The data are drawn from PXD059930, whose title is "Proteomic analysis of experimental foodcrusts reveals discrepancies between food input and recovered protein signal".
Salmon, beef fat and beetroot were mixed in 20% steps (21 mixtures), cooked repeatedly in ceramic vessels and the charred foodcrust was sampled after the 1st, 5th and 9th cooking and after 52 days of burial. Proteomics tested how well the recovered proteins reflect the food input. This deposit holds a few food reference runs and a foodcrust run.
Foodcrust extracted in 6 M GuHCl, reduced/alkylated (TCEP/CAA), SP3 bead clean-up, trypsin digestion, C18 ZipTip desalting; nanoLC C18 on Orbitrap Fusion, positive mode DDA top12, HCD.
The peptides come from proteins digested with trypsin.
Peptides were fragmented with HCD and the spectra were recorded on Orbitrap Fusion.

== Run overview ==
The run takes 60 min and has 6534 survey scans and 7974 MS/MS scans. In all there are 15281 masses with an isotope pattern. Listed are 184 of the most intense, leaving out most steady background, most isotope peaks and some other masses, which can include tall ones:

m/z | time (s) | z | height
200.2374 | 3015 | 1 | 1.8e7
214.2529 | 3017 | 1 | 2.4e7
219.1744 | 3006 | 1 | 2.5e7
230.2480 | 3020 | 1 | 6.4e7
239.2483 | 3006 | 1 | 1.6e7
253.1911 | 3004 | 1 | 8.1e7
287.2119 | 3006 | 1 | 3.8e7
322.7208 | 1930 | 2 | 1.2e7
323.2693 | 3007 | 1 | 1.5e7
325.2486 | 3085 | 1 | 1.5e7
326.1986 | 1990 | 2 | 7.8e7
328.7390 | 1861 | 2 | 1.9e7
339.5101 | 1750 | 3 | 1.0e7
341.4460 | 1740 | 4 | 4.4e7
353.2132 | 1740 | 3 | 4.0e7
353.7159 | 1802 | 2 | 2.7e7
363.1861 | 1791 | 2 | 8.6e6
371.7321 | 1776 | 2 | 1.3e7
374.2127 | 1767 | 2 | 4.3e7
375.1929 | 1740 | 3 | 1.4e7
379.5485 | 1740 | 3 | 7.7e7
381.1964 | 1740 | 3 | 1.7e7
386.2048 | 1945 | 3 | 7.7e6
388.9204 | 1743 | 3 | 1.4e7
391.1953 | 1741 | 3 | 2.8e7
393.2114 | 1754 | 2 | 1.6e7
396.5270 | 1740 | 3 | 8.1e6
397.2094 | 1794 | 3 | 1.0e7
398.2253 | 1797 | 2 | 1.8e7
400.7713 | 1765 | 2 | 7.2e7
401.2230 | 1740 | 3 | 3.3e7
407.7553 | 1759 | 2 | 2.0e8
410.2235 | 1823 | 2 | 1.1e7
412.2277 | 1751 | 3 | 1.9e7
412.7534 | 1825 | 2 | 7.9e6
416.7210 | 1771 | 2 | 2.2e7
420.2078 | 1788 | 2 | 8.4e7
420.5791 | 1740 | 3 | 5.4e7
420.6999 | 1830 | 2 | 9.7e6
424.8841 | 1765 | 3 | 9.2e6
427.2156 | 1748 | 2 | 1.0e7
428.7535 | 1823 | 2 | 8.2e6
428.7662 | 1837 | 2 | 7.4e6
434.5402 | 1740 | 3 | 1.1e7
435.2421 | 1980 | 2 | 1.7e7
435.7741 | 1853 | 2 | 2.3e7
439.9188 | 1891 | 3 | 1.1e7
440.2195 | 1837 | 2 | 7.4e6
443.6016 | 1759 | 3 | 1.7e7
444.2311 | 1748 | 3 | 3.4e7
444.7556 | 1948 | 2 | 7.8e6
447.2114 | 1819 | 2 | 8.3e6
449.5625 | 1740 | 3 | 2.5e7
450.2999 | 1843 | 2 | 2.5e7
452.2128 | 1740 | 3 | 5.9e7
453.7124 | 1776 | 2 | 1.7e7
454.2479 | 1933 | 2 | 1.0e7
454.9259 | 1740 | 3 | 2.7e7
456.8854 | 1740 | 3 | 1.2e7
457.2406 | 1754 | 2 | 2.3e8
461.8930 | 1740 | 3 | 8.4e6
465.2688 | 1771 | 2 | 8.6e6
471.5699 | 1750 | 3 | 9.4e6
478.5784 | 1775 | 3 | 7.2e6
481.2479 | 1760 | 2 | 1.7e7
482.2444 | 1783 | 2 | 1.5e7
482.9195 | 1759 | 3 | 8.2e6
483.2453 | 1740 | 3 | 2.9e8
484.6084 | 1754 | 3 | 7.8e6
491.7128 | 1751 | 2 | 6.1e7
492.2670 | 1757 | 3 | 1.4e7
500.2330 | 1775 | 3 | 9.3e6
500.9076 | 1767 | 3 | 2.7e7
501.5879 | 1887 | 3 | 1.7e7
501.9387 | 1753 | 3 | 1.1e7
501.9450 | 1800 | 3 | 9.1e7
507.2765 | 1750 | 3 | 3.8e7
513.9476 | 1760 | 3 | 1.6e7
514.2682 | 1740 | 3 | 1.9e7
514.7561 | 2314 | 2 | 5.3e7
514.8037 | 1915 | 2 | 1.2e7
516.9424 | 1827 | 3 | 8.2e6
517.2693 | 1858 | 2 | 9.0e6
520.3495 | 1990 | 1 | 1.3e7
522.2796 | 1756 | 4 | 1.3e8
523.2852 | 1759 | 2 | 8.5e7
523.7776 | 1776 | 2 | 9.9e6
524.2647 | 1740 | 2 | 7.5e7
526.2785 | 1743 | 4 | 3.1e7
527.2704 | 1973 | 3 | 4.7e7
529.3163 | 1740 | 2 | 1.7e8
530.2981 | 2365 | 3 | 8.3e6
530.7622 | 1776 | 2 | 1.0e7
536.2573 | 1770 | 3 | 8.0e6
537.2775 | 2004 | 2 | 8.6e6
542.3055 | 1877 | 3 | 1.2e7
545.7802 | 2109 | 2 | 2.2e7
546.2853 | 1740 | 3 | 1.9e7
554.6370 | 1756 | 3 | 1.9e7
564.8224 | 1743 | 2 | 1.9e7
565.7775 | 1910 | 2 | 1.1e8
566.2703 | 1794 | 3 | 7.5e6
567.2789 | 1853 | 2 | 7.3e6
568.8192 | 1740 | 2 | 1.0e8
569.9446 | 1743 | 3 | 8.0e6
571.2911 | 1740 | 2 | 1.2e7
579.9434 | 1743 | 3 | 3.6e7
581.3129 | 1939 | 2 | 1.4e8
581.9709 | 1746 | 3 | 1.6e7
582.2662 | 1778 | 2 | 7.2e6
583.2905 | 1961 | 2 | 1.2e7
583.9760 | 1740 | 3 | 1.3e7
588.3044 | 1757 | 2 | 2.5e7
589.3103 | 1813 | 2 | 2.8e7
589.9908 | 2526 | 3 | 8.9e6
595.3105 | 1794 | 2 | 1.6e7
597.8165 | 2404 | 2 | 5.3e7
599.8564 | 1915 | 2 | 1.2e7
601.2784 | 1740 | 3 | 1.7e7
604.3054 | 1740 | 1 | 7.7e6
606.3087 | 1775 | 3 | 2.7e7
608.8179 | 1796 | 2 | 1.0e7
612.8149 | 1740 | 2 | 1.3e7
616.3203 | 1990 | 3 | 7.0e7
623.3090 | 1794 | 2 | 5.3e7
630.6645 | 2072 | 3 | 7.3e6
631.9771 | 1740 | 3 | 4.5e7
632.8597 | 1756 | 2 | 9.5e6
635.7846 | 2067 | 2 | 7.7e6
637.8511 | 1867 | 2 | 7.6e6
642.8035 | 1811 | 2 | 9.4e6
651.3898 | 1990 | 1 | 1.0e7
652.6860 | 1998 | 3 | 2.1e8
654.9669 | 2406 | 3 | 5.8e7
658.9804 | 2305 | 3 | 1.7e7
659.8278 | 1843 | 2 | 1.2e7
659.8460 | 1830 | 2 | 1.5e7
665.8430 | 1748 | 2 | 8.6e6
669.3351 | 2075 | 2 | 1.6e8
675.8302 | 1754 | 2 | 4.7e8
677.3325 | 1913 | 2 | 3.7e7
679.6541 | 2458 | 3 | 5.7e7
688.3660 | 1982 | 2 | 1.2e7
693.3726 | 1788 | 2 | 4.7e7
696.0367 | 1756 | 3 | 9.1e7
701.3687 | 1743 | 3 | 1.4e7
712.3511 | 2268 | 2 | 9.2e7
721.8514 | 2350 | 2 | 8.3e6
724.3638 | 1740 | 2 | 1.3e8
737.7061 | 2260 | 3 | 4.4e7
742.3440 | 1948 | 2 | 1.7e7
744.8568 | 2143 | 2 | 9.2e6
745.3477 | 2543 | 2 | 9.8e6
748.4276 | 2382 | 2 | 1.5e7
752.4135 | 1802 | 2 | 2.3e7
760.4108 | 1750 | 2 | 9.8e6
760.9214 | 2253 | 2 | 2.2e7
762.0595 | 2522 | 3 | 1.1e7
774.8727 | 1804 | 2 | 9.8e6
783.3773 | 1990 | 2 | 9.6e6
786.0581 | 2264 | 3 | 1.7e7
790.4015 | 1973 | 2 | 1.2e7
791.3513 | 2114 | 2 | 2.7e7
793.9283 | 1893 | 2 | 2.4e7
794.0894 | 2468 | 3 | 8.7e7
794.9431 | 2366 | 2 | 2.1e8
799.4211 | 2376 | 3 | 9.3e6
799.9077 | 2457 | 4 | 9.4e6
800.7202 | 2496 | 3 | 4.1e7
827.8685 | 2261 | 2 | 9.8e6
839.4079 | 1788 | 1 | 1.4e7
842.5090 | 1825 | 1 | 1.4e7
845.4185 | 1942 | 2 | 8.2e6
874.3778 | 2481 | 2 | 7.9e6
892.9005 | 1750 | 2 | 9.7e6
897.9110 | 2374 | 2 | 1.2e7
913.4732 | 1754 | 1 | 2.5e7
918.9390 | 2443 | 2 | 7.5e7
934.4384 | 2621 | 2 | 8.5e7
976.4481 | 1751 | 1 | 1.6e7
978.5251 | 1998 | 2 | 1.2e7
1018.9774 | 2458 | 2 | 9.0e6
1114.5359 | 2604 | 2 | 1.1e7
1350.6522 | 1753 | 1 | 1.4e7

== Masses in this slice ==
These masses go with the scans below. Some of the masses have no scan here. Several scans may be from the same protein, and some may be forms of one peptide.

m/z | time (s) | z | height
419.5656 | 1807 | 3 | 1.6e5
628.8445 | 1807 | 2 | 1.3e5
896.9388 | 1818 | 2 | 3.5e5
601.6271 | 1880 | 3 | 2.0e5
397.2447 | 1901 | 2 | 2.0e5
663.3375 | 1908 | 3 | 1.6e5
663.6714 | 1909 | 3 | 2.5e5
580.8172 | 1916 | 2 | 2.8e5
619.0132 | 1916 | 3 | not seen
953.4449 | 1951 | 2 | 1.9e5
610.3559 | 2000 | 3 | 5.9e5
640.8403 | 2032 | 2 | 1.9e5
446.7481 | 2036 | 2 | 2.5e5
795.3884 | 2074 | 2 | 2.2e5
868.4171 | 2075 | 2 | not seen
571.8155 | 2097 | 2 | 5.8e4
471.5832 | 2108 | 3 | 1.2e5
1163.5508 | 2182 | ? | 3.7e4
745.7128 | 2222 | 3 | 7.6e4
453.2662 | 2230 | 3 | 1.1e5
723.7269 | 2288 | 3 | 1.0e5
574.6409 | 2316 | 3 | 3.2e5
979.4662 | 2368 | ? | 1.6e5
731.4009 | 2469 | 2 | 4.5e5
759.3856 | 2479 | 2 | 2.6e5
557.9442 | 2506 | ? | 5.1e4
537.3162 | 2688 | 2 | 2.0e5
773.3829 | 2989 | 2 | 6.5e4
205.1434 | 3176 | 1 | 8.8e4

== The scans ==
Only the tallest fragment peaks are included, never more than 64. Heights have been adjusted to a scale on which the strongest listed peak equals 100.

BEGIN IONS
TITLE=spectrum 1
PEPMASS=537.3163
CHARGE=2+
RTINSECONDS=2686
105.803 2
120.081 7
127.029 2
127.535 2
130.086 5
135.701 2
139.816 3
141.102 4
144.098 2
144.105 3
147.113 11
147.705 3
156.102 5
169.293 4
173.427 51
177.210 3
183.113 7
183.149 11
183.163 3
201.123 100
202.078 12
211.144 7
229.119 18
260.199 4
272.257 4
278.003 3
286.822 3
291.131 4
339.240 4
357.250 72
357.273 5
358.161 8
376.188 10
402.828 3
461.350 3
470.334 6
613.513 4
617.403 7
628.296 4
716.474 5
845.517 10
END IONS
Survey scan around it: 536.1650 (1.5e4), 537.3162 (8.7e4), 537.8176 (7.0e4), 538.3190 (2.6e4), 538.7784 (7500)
First choice: DIEVFIPLK
Chance of being right: 99%
Source protein: Titin isoform X1 (ttn.2, A0A1S3PNJ9, Salmo salar)
Fragment annotation: imm F 120.081; y1-NH3 130.086; y1 147.113; internal-IP-CO 183.149; a2 201.123; internal-IP 211.144; b2 229.119; y2 260.199; y3-H2O 339.240; y3 357.250; b3 358.161; internal-EVF 376.188; y4 470.334; y5 617.403; y6 716.474; y7 845.517

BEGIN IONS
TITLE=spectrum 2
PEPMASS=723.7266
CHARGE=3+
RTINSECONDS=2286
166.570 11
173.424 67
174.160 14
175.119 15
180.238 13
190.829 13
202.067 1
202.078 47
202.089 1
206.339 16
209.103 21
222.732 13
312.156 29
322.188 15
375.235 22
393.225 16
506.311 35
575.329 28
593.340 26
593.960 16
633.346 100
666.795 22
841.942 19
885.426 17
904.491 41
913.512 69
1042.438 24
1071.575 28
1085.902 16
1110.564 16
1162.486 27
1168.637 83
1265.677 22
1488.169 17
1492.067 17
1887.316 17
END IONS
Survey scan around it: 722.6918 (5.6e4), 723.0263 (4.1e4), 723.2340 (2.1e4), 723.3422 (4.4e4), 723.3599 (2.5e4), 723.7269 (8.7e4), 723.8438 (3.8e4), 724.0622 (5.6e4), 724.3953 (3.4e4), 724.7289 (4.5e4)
First choice: HALAISPVDPPGTPNVIDVTR
Chance of being right: 99%
Source protein: Titin isoform X1 (ttn.2, A0A1S3PNJ9, Salmo salar)
Fragment annotation: y1 175.119; b2 209.103; internal-PVD 312.156; b3 322.188; y3 375.235; b4 393.225; b5 506.311; b6-H2O 575.329; b6 593.340; y12++ 633.346; b9 904.491; y8 913.512; y10 1071.575; y11 1168.637; y12 1265.677

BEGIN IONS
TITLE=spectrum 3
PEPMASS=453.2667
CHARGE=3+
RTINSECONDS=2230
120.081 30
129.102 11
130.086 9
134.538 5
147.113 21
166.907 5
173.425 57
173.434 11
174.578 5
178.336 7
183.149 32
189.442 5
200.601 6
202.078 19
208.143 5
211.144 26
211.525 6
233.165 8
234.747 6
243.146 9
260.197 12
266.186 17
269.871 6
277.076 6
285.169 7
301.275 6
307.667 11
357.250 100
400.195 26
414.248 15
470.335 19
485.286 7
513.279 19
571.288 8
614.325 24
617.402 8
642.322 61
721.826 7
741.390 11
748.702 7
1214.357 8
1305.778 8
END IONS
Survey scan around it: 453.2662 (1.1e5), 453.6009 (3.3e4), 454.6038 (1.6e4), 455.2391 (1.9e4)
Relative to scan 1, the neutral mass is about 284.16 Da heavier. Shared peaks include that scan's y1, y2, y3, y4 and y5. Shifted by that mass: scan 1's b2 to 513.279 (b5 here), b3 to 642.322 (b6 here).
First choice: AGRDIEVFIPLK
Chance of being right: 99%
Source protein: Titin isoform X1 (ttn.2, A0A1S3PNJ9, Salmo salar)
Fragment annotation: imm F 120.081; y1-H2O 129.102; y1-NH3 130.086; y1 147.113; internal-IP-CO 183.149; b4++ 200.601; internal-IP 211.144; y2 260.197; b3 285.169; y3 357.250; b4 400.195; y4 470.335; a5 485.286; b5 513.279; a6 614.325; y5 617.402; b6 642.322; b7 741.390

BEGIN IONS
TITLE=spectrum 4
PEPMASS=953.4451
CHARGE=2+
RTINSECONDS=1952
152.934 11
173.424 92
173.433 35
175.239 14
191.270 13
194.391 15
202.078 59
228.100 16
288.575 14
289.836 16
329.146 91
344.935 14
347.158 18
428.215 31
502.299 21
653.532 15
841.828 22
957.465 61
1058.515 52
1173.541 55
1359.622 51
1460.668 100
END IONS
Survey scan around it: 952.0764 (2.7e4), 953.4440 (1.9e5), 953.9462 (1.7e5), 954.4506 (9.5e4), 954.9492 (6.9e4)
First choice: SSATVTWDTPDNEGGAAVK
Chance of being right: 90%
Source protein: Titin isoform X1 (ttn.2, A0A1S3PNJ9, Salmo salar)
Fragment annotation: b3-H2O 228.100; b4-H2O 329.146; b4 347.158; b5-H2O 428.215; y6 502.299; y10 957.465; y11 1058.515; y12 1173.541; y13 1359.622; y14 1460.668

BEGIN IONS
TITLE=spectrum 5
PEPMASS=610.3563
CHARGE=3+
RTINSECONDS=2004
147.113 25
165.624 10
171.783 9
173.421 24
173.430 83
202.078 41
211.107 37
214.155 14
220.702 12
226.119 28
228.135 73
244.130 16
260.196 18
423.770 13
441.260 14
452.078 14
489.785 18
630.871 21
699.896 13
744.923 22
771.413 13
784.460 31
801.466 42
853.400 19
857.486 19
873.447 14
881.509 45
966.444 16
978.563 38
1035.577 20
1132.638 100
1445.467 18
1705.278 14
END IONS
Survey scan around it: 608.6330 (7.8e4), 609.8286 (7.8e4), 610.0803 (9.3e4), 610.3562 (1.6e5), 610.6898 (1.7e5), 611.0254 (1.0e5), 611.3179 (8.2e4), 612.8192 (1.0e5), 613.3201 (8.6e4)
First choice: VQILDKPGPPPGEIQLK
Chance of being right: 99%
Source protein: Titin isoform X1 (ttn.2, A0A1S3PNJ9, Salmo salar)
Fragment annotation: y1 147.113; b2-NH3 211.107; b2 228.135; internal-DK 244.130; y2 260.196; y8++ 441.260; y9++ 489.785; y12++ 630.871; y14++ 744.923; y7 784.460; y15++ 801.466; y8 881.509; y9 978.563; y10 1035.577; y11 1132.638

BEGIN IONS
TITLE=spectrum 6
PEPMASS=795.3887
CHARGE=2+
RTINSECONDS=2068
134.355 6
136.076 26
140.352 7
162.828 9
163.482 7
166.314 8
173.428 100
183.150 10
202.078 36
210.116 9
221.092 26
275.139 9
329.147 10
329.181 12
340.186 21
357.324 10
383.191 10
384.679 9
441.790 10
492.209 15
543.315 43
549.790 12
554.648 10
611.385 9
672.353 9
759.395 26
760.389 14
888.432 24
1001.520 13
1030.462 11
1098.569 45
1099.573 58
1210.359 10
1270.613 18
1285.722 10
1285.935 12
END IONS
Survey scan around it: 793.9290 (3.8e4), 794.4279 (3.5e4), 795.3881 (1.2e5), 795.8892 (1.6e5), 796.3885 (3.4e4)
First choice: YGVGDPLESEPVEAK
Chance of being right: 99%
Source protein: Titin isoform X1 (ttn.2, A0A1S3PNJ9, Salmo salar)
Fragment annotation: imm Y 136.076; b2 221.092; internal-GVGD 329.147; y3-H2O 329.181; internal-PLE 340.186; internal-GDPL 383.191; b5 492.209; y5 543.315; y10++ 549.790; y6 672.353; y7 759.395; y8 888.432; y9 1001.520; y10 1098.569; y10 iso1 1099.573; y12 1270.613

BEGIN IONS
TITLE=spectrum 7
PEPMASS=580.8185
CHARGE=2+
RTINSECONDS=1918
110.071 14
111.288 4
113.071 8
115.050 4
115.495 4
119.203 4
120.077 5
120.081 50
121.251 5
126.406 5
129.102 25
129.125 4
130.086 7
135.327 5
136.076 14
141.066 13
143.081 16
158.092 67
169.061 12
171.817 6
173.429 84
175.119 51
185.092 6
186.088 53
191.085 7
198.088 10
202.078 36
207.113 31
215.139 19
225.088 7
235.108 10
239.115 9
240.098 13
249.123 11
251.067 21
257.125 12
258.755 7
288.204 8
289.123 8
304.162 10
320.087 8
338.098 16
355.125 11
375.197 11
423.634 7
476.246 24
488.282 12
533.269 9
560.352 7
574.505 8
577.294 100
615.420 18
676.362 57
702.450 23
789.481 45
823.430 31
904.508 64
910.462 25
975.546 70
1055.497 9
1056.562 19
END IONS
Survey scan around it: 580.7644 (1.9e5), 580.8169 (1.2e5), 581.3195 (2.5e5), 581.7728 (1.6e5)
First choice: NAADSSTLIIR
Chance of being right: 98%
Source protein: Titin isoform X1 (ttn.2, A0A1S3PNJ9, Salmo salar)
Fragment annotation: a2 158.092; b2-NH3 169.061; y1 175.119; b2 186.088; b3-H2O 239.115; b3-NH3 240.098; b3 257.125; y2 288.204; b4-NH3 355.125; y9++ 488.282; y5 615.420; y6 702.450; y7 789.481; y8 904.508; y9 975.546

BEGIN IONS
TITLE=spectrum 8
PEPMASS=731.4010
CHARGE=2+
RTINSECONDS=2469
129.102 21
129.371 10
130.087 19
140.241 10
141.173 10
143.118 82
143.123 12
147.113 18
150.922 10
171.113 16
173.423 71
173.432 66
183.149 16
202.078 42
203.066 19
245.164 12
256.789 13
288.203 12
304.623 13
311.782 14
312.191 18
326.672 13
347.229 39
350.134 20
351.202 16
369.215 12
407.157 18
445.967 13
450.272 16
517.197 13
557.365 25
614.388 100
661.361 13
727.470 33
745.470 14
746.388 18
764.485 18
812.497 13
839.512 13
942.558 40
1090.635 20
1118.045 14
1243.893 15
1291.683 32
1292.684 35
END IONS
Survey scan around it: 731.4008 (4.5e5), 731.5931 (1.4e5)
First choice: GISDFSQIGPITVK
Chance of being right: 99%
Source protein: Titin isoform X1 (ttn.2, A0A1S3PNJ9, Salmo salar)
Fragment annotation: y1-H2O 129.102; y1-NH3 130.087; a2 143.118; y1 147.113; b2 171.113; internal-PIT 312.191; y3 347.229; internal-SDF 350.134; internal-GPIT 369.215; y5 557.365; y6 614.388; y7 727.470; y9 942.558; y12 1291.683; y12 iso1 1292.684

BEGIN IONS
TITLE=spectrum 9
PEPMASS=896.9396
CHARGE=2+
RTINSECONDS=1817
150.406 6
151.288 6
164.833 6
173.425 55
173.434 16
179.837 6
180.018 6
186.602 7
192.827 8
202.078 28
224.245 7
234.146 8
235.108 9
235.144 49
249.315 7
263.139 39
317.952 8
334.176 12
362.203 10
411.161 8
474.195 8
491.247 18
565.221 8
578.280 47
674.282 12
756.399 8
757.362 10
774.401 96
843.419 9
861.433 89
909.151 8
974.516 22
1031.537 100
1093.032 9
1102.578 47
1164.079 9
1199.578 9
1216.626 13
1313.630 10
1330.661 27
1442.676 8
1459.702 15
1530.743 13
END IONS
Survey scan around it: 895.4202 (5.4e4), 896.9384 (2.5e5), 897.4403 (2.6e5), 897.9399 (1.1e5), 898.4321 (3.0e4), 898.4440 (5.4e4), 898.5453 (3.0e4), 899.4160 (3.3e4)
First choice: VYAENNAGLSPVSEQSK
Chance of being right: 99%
Source protein: Titin isoform X1 (ttn.2, A0A1S3PNJ9, Salmo salar)
Fragment annotation: y2 234.146; internal-YA 235.108; a2 235.144; b2 263.139; b3 334.176; y3 362.203; y4 491.247; y5 578.280; b6-NH3 674.282; y7 774.401; y8-H2O 843.419; y8 861.433; y9 974.516; y10 1031.537; y11 1102.578; y12 1216.626; y13-NH3 1313.630; y13 1330.661; y14-NH3 1442.676; y14 1459.702; y15 1530.743

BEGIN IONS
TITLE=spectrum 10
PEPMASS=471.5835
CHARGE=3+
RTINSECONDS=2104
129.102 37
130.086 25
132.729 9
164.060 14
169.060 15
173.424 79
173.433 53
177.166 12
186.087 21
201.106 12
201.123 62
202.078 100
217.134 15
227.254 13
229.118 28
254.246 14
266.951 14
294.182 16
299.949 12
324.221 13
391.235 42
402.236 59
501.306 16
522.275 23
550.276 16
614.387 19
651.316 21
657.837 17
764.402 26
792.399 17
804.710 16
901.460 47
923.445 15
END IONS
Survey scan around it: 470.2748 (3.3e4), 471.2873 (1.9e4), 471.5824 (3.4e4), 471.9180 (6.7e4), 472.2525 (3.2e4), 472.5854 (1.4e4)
First choice: VGQNIHIEMPFK
Chance of being right: 99%
Source protein: Titin isoform X1 (ttn.2, A0A1S3PNJ9, Salmo salar)
Fragment annotation: a2 129.102; y1-NH3 130.086; y2 294.182; y3 391.235; y4 522.275; y5 651.316; y6 764.402; y7 901.460

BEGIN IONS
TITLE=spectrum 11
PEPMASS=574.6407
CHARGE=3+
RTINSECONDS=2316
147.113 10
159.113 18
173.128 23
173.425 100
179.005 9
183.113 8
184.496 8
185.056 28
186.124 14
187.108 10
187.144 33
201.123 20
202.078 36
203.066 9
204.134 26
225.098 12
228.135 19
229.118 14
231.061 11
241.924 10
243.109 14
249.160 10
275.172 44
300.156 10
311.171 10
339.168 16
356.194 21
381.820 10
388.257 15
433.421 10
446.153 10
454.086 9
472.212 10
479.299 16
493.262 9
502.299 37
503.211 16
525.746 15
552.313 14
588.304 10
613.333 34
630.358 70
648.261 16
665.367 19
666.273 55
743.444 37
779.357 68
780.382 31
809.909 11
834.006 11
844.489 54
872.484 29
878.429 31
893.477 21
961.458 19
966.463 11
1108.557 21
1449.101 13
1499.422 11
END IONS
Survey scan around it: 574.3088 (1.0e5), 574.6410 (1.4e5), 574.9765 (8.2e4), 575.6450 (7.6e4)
First choice: DDSGKYIVTLQNIAGK
Chance of being right: 99%
Source protein: Titin isoform X1 (ttn.2, A0A1S3PNJ9, Salmo salar)
Fragment annotation: y1 147.113; internal-VT-CO 173.128; internal-VT-H2O 183.113; y2-H2O 186.124; y2-NH3 187.108; internal-VT 201.123; a2 203.066; y2 204.134; internal-NI 228.135; b2 231.061; internal-QN 243.109; y3 275.172; internal-LQN 356.194; y4 388.257; y5 502.299; b5 503.211; y6-NH3 613.333; y6 630.358; b6-H2O 648.261; b6 666.273; y7 743.444; b7 779.357; y8 844.489; b8 878.429; b9-H2O 961.458

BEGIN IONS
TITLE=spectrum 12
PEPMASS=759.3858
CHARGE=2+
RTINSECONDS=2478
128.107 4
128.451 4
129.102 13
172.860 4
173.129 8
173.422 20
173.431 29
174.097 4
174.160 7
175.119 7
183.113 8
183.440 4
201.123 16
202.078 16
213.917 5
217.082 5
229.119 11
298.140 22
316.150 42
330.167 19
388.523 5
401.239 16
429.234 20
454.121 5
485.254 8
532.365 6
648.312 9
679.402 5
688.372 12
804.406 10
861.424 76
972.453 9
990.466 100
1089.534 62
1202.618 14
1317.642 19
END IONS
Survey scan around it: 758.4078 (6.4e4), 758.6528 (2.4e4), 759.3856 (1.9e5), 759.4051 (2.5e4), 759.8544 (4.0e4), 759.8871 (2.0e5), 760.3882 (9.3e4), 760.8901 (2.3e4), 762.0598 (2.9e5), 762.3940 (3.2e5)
First choice: VTDLVEGGVYYFR
Chance of being right: 99%
Source protein: Titin isoform X1 (ttn.2, A0A1S3PNJ9, Salmo salar)
Fragment annotation: a2 173.129; y1 175.119; b2-H2O 183.113; b2 201.123; internal-TD 217.082; internal-DL 229.119; b3-H2O 298.140; b3 316.150; internal-TDL 330.167; a4 401.239; b4 429.234; y3 485.254; y4 648.312; y6 804.406; y7 861.424; y8-H2O 972.453; y8 990.466; y9 1089.534; y10 1202.618; y11 1317.642

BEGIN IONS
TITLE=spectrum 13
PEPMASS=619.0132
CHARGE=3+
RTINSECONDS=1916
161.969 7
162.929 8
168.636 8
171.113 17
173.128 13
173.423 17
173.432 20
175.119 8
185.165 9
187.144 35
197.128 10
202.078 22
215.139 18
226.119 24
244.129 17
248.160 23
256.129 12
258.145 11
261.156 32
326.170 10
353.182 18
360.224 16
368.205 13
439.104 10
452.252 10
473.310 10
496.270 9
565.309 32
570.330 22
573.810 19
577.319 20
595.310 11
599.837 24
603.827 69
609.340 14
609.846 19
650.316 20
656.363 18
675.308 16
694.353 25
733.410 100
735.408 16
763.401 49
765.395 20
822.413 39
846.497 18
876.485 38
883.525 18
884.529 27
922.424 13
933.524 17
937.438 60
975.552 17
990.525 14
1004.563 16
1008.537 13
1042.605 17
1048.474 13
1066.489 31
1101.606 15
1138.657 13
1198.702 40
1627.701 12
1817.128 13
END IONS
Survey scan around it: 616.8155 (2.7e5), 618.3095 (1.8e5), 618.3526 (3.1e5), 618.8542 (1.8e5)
First choice: ITEKPSPPASLGVTDITK with an M+1 precursor
Chance of being right: 99%
Source protein: Titin isoform X1 (ttn.2, A0A1S3PNJ9, Salmo salar)
Fragment annotation: a2 187.144; b2-H2O 197.128; b2 215.139; y2 248.160; internal-PAS 256.129; internal-SLG 258.145; b3-H2O 326.170; internal-SPPA 353.182; b7-H2O++ 368.205; b9-H2O++ 452.252; y5 577.319; y12++ 599.837; b6 656.363; y7 733.410; b7-H2O 735.408; y8 846.497; y9 933.524; b10-H2O 990.525; y10 1004.563; b10 1008.537; y11 1101.606

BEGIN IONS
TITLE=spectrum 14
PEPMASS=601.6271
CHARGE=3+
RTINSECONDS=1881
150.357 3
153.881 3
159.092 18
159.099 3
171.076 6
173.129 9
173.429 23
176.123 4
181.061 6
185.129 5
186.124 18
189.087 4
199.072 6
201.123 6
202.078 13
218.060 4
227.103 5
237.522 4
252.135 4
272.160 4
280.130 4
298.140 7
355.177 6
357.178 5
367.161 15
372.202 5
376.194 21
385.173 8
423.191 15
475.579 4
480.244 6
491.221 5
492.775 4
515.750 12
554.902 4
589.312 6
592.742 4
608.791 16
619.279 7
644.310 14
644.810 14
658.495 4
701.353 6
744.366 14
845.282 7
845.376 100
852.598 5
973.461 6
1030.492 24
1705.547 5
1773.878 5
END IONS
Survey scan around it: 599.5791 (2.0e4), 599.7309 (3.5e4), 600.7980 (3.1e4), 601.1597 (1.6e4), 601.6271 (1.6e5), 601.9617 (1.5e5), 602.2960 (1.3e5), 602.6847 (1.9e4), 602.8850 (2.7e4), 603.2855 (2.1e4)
First choice: ESVSLAWGKPEQDGGSR
Chance of being right: 99%
Source protein: Titin isoform X1 (ttn.2, A0A1S3PNJ9, Salmo salar)
Fragment annotation: imm W 159.092; internal-SL-CO 173.129; internal-LA 185.129; internal-GK 186.124; a2 189.087; b2-H2O 199.072; internal-SL 201.123; internal-PE 227.103; internal-SLA 272.160; b3-H2O 298.140; internal-WGK 372.202; y4 376.194; b4-H2O 385.173; y8++ 423.191; y5 491.221; y10++ 515.750; y11++ 608.791; y6 619.279; y12++ 644.310; y12++ iso1 644.810; y14++ 744.366; y8 845.376; y10 1030.492

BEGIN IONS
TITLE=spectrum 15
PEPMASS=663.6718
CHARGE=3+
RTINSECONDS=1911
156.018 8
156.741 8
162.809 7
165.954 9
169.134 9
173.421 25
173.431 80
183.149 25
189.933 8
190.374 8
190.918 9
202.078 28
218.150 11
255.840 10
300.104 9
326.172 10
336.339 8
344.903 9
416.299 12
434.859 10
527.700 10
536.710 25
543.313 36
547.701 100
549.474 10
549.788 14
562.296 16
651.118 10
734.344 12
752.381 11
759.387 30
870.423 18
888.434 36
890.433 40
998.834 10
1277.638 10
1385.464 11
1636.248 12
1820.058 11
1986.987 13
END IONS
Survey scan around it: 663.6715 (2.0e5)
First choice: GVNKYGVGDPLESEPVEAK with an M+1 precursor
Chance of being right: 90%
Source protein: Titin isoform X1 (ttn.2, A0A1S3PNJ9, Salmo salar)
Fragment annotation: y2 218.150; internal-DPL 326.172; y5 543.313; y10++ 549.788; b5 562.296; y7 759.387; y8-H2O 870.423; y8 888.434; b9 890.433

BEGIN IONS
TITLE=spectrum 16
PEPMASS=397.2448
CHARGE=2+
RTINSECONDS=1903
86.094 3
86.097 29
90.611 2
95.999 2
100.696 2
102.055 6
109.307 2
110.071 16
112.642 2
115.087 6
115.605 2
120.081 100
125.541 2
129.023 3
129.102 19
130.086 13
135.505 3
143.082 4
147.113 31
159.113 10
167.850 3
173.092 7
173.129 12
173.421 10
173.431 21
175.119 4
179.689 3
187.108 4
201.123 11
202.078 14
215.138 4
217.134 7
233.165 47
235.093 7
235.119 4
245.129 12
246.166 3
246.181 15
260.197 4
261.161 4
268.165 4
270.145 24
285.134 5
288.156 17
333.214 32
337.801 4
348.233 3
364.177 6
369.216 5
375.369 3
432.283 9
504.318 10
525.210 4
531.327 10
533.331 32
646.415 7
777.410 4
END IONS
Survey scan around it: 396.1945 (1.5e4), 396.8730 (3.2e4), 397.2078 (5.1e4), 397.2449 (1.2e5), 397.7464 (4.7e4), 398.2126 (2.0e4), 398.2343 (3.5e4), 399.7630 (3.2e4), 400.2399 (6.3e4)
First choice: FITVSVK
Chance of being right: 95%
Source protein: Titin isoform X1 (ttn.2, A0A1S3PNJ9, Salmo salar)
Fragment annotation: imm L/I 86.097; imm F 120.081; y1-H2O 129.102; y1-NH3 130.086; y1 147.113; internal-VS-CO 159.113; internal-TV-CO 173.129; internal-VS 187.108; internal-TV 201.123; internal-IT 215.138; a2 233.165; y2 246.181; b2 261.161; internal-TVS-H2O 270.145; internal-TVS 288.156; y3 333.214; y4 432.283; y5 533.331; y6 646.415

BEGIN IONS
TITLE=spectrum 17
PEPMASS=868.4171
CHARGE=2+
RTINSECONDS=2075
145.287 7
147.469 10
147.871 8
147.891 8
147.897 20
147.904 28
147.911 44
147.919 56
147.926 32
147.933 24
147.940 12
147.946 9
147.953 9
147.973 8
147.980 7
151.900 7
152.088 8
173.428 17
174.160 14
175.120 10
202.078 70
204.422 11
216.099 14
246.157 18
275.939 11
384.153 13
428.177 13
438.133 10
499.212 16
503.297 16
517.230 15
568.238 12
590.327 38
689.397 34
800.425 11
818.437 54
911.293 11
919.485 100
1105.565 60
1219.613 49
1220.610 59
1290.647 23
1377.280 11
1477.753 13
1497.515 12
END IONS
First choice: ETTNANWTEVSSAVAR
Chance of being right: 99%
Source protein: Titin isoform X1 (ttn.2, A0A1S3PNJ9, Salmo salar)
Fragment annotation: y1 175.120; internal-TN 216.099; y2 246.157; b4-H2O 428.177; b5-H2O 499.212; y5 503.297; b5 517.230; y6 590.327; y7 689.397; y8-H2O 800.425; y8 818.437; y9 919.485; y10 1105.565; y11 1219.613; y11 iso1 1220.610; y12 1290.647

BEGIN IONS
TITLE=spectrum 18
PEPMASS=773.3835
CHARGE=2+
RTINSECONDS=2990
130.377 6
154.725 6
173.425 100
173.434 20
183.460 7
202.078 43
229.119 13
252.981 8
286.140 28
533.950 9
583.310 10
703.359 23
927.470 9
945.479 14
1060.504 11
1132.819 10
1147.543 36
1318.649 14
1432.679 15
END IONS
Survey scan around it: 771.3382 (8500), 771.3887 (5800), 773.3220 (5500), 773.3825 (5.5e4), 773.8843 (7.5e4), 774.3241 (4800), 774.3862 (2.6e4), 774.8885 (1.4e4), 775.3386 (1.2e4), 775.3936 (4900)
First choice: IDGLSDEIAYFFR
Chance of being right: 99%
Source protein: Titin isoform X1 (ttn.2, A0A1S3PNJ9, Salmo salar)
Fragment annotation: b2 229.119; b3 286.140; y5 703.359; y7-H2O 927.470; y7 945.479; y8 1060.504; y9 1147.543; y12 1432.679

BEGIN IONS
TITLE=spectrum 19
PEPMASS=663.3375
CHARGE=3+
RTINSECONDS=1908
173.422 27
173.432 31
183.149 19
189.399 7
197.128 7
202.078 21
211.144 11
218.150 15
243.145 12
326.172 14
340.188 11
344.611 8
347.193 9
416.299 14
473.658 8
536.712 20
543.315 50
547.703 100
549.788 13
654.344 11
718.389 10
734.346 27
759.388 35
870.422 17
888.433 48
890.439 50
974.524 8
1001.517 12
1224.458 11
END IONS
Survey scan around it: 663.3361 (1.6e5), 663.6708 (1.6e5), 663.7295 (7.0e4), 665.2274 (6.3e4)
Against scan 6, the neutral mass is about 398.23 Da heavier. Recurring here: scan 6's y5, y7, y8, y9 and y10++. Moved by the same mass: that scan's b5 to 890.439 (b9 here).
First choice: GVNKYGVGDPLESEPVEAK
Chance of being right: 90%
Source protein: Titin isoform X1 (ttn.2, A0A1S3PNJ9, Salmo salar)
Fragment annotation: internal-PL-CO 183.149; internal-PV 197.128; internal-PL 211.144; y2 218.150; a3 243.145; internal-DPL 326.172; internal-PLE 340.188; y3 347.193; y5 543.315; y10++ 549.788; y6-H2O 654.344; b7 718.389; y7 759.388; y8-H2O 870.422; y8 888.433; b9 890.439; y9 1001.517

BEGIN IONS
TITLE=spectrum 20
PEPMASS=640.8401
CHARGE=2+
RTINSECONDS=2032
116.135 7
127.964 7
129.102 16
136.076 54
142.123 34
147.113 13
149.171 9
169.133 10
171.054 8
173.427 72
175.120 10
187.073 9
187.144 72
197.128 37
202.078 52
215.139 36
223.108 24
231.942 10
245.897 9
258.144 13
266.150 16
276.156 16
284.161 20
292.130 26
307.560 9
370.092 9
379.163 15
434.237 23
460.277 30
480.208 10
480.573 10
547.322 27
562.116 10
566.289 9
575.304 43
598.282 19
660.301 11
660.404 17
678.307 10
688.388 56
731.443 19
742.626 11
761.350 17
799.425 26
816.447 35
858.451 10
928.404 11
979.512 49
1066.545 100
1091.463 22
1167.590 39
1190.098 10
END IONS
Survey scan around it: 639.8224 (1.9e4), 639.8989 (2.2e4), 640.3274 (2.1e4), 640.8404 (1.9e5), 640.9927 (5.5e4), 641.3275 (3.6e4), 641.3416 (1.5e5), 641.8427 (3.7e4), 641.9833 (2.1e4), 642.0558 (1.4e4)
First choice: ITSYQIDALEK
Chance of being right: 99%
Source protein: Titin isoform X1 (ttn.2, A0A1S3PNJ9, Salmo salar)
Fragment annotation: y1-H2O 129.102; imm Y 136.076; y1 147.113; internal-DA 187.073; a2 187.144; b2-H2O 197.128; b2 215.139; y2-H2O 258.144; y2 276.156; b3-H2O 284.161; internal-YQ 292.130; internal-SYQ 379.163; y4 460.277; internal-TSYQ 480.208; y5 575.304; y6 688.388; y7-NH3 799.425; y7 816.447; y8 979.512; y9 1066.545; y10 1167.590
Likely interfering peptide: NSEPKDEGAYVALIGTTR (3+, m/z 640.99): y1 175.120; y4 434.237; y5 547.322; y6 660.404; y7 731.443; b9 928.404; b10 1091.463

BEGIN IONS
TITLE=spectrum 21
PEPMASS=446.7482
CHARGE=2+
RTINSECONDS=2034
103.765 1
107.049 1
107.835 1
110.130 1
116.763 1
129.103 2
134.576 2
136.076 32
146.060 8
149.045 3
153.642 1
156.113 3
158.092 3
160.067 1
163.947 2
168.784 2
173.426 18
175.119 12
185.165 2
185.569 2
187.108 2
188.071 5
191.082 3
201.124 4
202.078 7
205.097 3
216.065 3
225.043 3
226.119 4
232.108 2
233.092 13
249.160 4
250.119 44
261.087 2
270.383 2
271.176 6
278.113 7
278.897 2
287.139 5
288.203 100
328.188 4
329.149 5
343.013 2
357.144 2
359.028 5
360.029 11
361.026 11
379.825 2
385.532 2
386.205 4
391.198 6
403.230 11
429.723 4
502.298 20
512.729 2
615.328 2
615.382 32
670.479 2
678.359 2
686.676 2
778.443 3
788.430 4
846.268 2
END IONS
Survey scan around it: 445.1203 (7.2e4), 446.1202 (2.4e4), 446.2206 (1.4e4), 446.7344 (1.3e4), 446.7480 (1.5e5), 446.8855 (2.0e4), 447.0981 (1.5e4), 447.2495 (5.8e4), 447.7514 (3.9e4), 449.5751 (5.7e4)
First choice: NYLVDIR
Chance of being right: 99%
Source protein: Titin isoform X1 (ttn.2, A0A1S3PNJ9, Salmo salar)
Fragment annotation: imm Y 136.076; y1-NH3 158.092; y1 175.119; a2 250.119; b2-NH3 261.087; y2-NH3 271.176; b2 278.113; y2 288.203; internal-LVD 328.188; y3-NH3 386.205; b3 391.198; y3 403.230; y4 502.298; y5 615.382; y6 778.443

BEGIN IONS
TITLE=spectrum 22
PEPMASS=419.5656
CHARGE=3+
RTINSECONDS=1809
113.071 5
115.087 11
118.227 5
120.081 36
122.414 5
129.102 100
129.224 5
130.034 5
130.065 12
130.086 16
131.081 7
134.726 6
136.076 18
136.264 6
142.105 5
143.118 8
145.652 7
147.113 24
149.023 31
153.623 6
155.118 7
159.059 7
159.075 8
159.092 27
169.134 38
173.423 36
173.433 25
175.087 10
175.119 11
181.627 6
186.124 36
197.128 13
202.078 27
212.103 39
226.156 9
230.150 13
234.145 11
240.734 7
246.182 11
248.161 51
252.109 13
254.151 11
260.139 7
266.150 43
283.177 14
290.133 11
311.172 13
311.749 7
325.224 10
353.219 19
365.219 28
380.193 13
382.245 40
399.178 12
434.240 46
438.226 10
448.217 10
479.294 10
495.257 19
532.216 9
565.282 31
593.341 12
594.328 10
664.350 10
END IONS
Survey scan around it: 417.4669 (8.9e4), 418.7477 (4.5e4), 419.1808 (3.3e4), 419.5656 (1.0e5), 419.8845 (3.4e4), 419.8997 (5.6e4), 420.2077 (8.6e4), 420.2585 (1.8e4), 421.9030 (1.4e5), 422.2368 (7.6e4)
First choice: GKPVPNVMWTK
Chance of being right: 99%
Source protein: Titin isoform X1 (ttn.2, A0A1S3PNJ9, Salmo salar)
Fragment annotation: y1-H2O 129.102; y1-NH3 130.086; y1 147.113; imm W 159.092; b2 186.124; y2-H2O 230.150; y2 248.161; b3-NH3 266.150; b3 283.177; internal-VPN 311.172; internal-KPV 325.224; b4-NH3 365.219; b4 382.245; y3 434.240; y7++ 438.226; b5 479.294; y4 565.282; b6 593.341; y5 664.350

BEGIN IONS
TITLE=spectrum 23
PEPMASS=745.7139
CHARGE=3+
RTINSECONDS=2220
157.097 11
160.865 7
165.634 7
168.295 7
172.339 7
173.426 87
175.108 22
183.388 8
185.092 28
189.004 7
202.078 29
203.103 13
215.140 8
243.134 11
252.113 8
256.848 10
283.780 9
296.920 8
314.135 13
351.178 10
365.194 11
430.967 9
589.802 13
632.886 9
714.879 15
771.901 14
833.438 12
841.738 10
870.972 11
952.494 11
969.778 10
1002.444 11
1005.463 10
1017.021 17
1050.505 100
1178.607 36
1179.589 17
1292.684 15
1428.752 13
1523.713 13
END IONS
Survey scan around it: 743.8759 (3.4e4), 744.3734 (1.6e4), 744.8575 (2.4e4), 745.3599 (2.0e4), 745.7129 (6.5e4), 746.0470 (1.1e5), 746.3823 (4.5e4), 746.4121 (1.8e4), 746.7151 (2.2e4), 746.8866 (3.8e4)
First choice: TTEYVVNHLKPGTYYFFR
Chance of being right: 90%
Source protein: Titin isoform X1 (ttn.2, A0A1S3PNJ9, Salmo salar)
Fragment annotation: a2 175.108; b2-H2O 185.092; b2 203.103; b3-H2O 314.135; internal-VNH 351.178; internal-NHL 365.194; y9++ 589.802; y11++ 714.879; y12++ 771.901; y14++ 870.972; y15++ 952.494; y16++ 1017.021; y8 1050.505; y9 1178.607; y11 1428.752

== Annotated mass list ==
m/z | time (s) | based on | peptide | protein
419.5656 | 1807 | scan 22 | GKPVPNVMWTK | ttn.2
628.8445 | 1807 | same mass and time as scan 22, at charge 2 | GKPVPNVMWTK | ttn.2
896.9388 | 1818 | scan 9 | VYAENNAGLSPVSEQSK | ttn.2
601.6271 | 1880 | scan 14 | ESVSLAWGKPEQDGGSR | ttn.2
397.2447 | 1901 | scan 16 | FITVSVK | ttn.2
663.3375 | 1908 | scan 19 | GVNKYGVGDPLESEPVEAK | ttn.2
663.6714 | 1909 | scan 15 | GVNKYGVGDPLESEPVEAK with an M+1 precursor | ttn.2
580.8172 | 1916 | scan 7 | NAADSSTLIIR | ttn.2
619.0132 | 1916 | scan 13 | ITEKPSPPASLGVTDITK with an M+1 precursor | ttn.2
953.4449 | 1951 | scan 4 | SSATVTWDTPDNEGGAAVK | ttn.2
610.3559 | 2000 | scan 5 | VQILDKPGPPPGEIQLK | ttn.2
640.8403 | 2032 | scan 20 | ITSYQIDALEK | ttn.2
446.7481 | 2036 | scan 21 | NYLVDIR | ttn.2
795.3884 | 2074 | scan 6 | YGVGDPLESEPVEAK | ttn.2
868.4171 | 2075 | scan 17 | ETTNANWTEVSSAVAR | ttn.2
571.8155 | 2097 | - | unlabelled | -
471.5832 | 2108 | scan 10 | VGQNIHIEMPFK | ttn.2
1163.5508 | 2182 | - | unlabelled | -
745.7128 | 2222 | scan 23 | TTEYVVNHLKPGTYYFFR | ttn.2
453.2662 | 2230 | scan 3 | AGRDIEVFIPLK | ttn.2
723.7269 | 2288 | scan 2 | HALAISPVDPPGTPNVIDVTR | ttn.2
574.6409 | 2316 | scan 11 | DDSGKYIVTLQNIAGK | ttn.2
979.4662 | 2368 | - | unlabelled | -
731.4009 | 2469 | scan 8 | GISDFSQIGPITVK | ttn.2
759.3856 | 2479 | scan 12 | VTDLVEGGVYYFR | ttn.2
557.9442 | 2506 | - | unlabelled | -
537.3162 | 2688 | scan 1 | DIEVFIPLK | ttn.2
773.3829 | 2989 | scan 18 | IDGLSDEIAYFFR | ttn.2
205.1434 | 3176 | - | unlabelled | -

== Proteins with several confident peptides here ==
- Scans 1, 2, 3, 4, 5, 6, 7, 8, 9, 10, 11, 12, 13, 14, 15, 16, 17, 18, 19, 20, 21, 22 and 23: 22 peptides of Titin isoform X1 (ttn.2, A0A1S3PNJ9, Salmo salar). These scans cover residues 24659-24669, 24697-24712, 24739-24764, 24785-24797, 24818-24863, 25058-25073, 25372-25382, 25409-25425, 25491-25509, 25673-25690, 25734-25745, 25804-25810, 25875-25887, 25991-26004, 26026-26037 and 26280-26317 of its 31676 residues.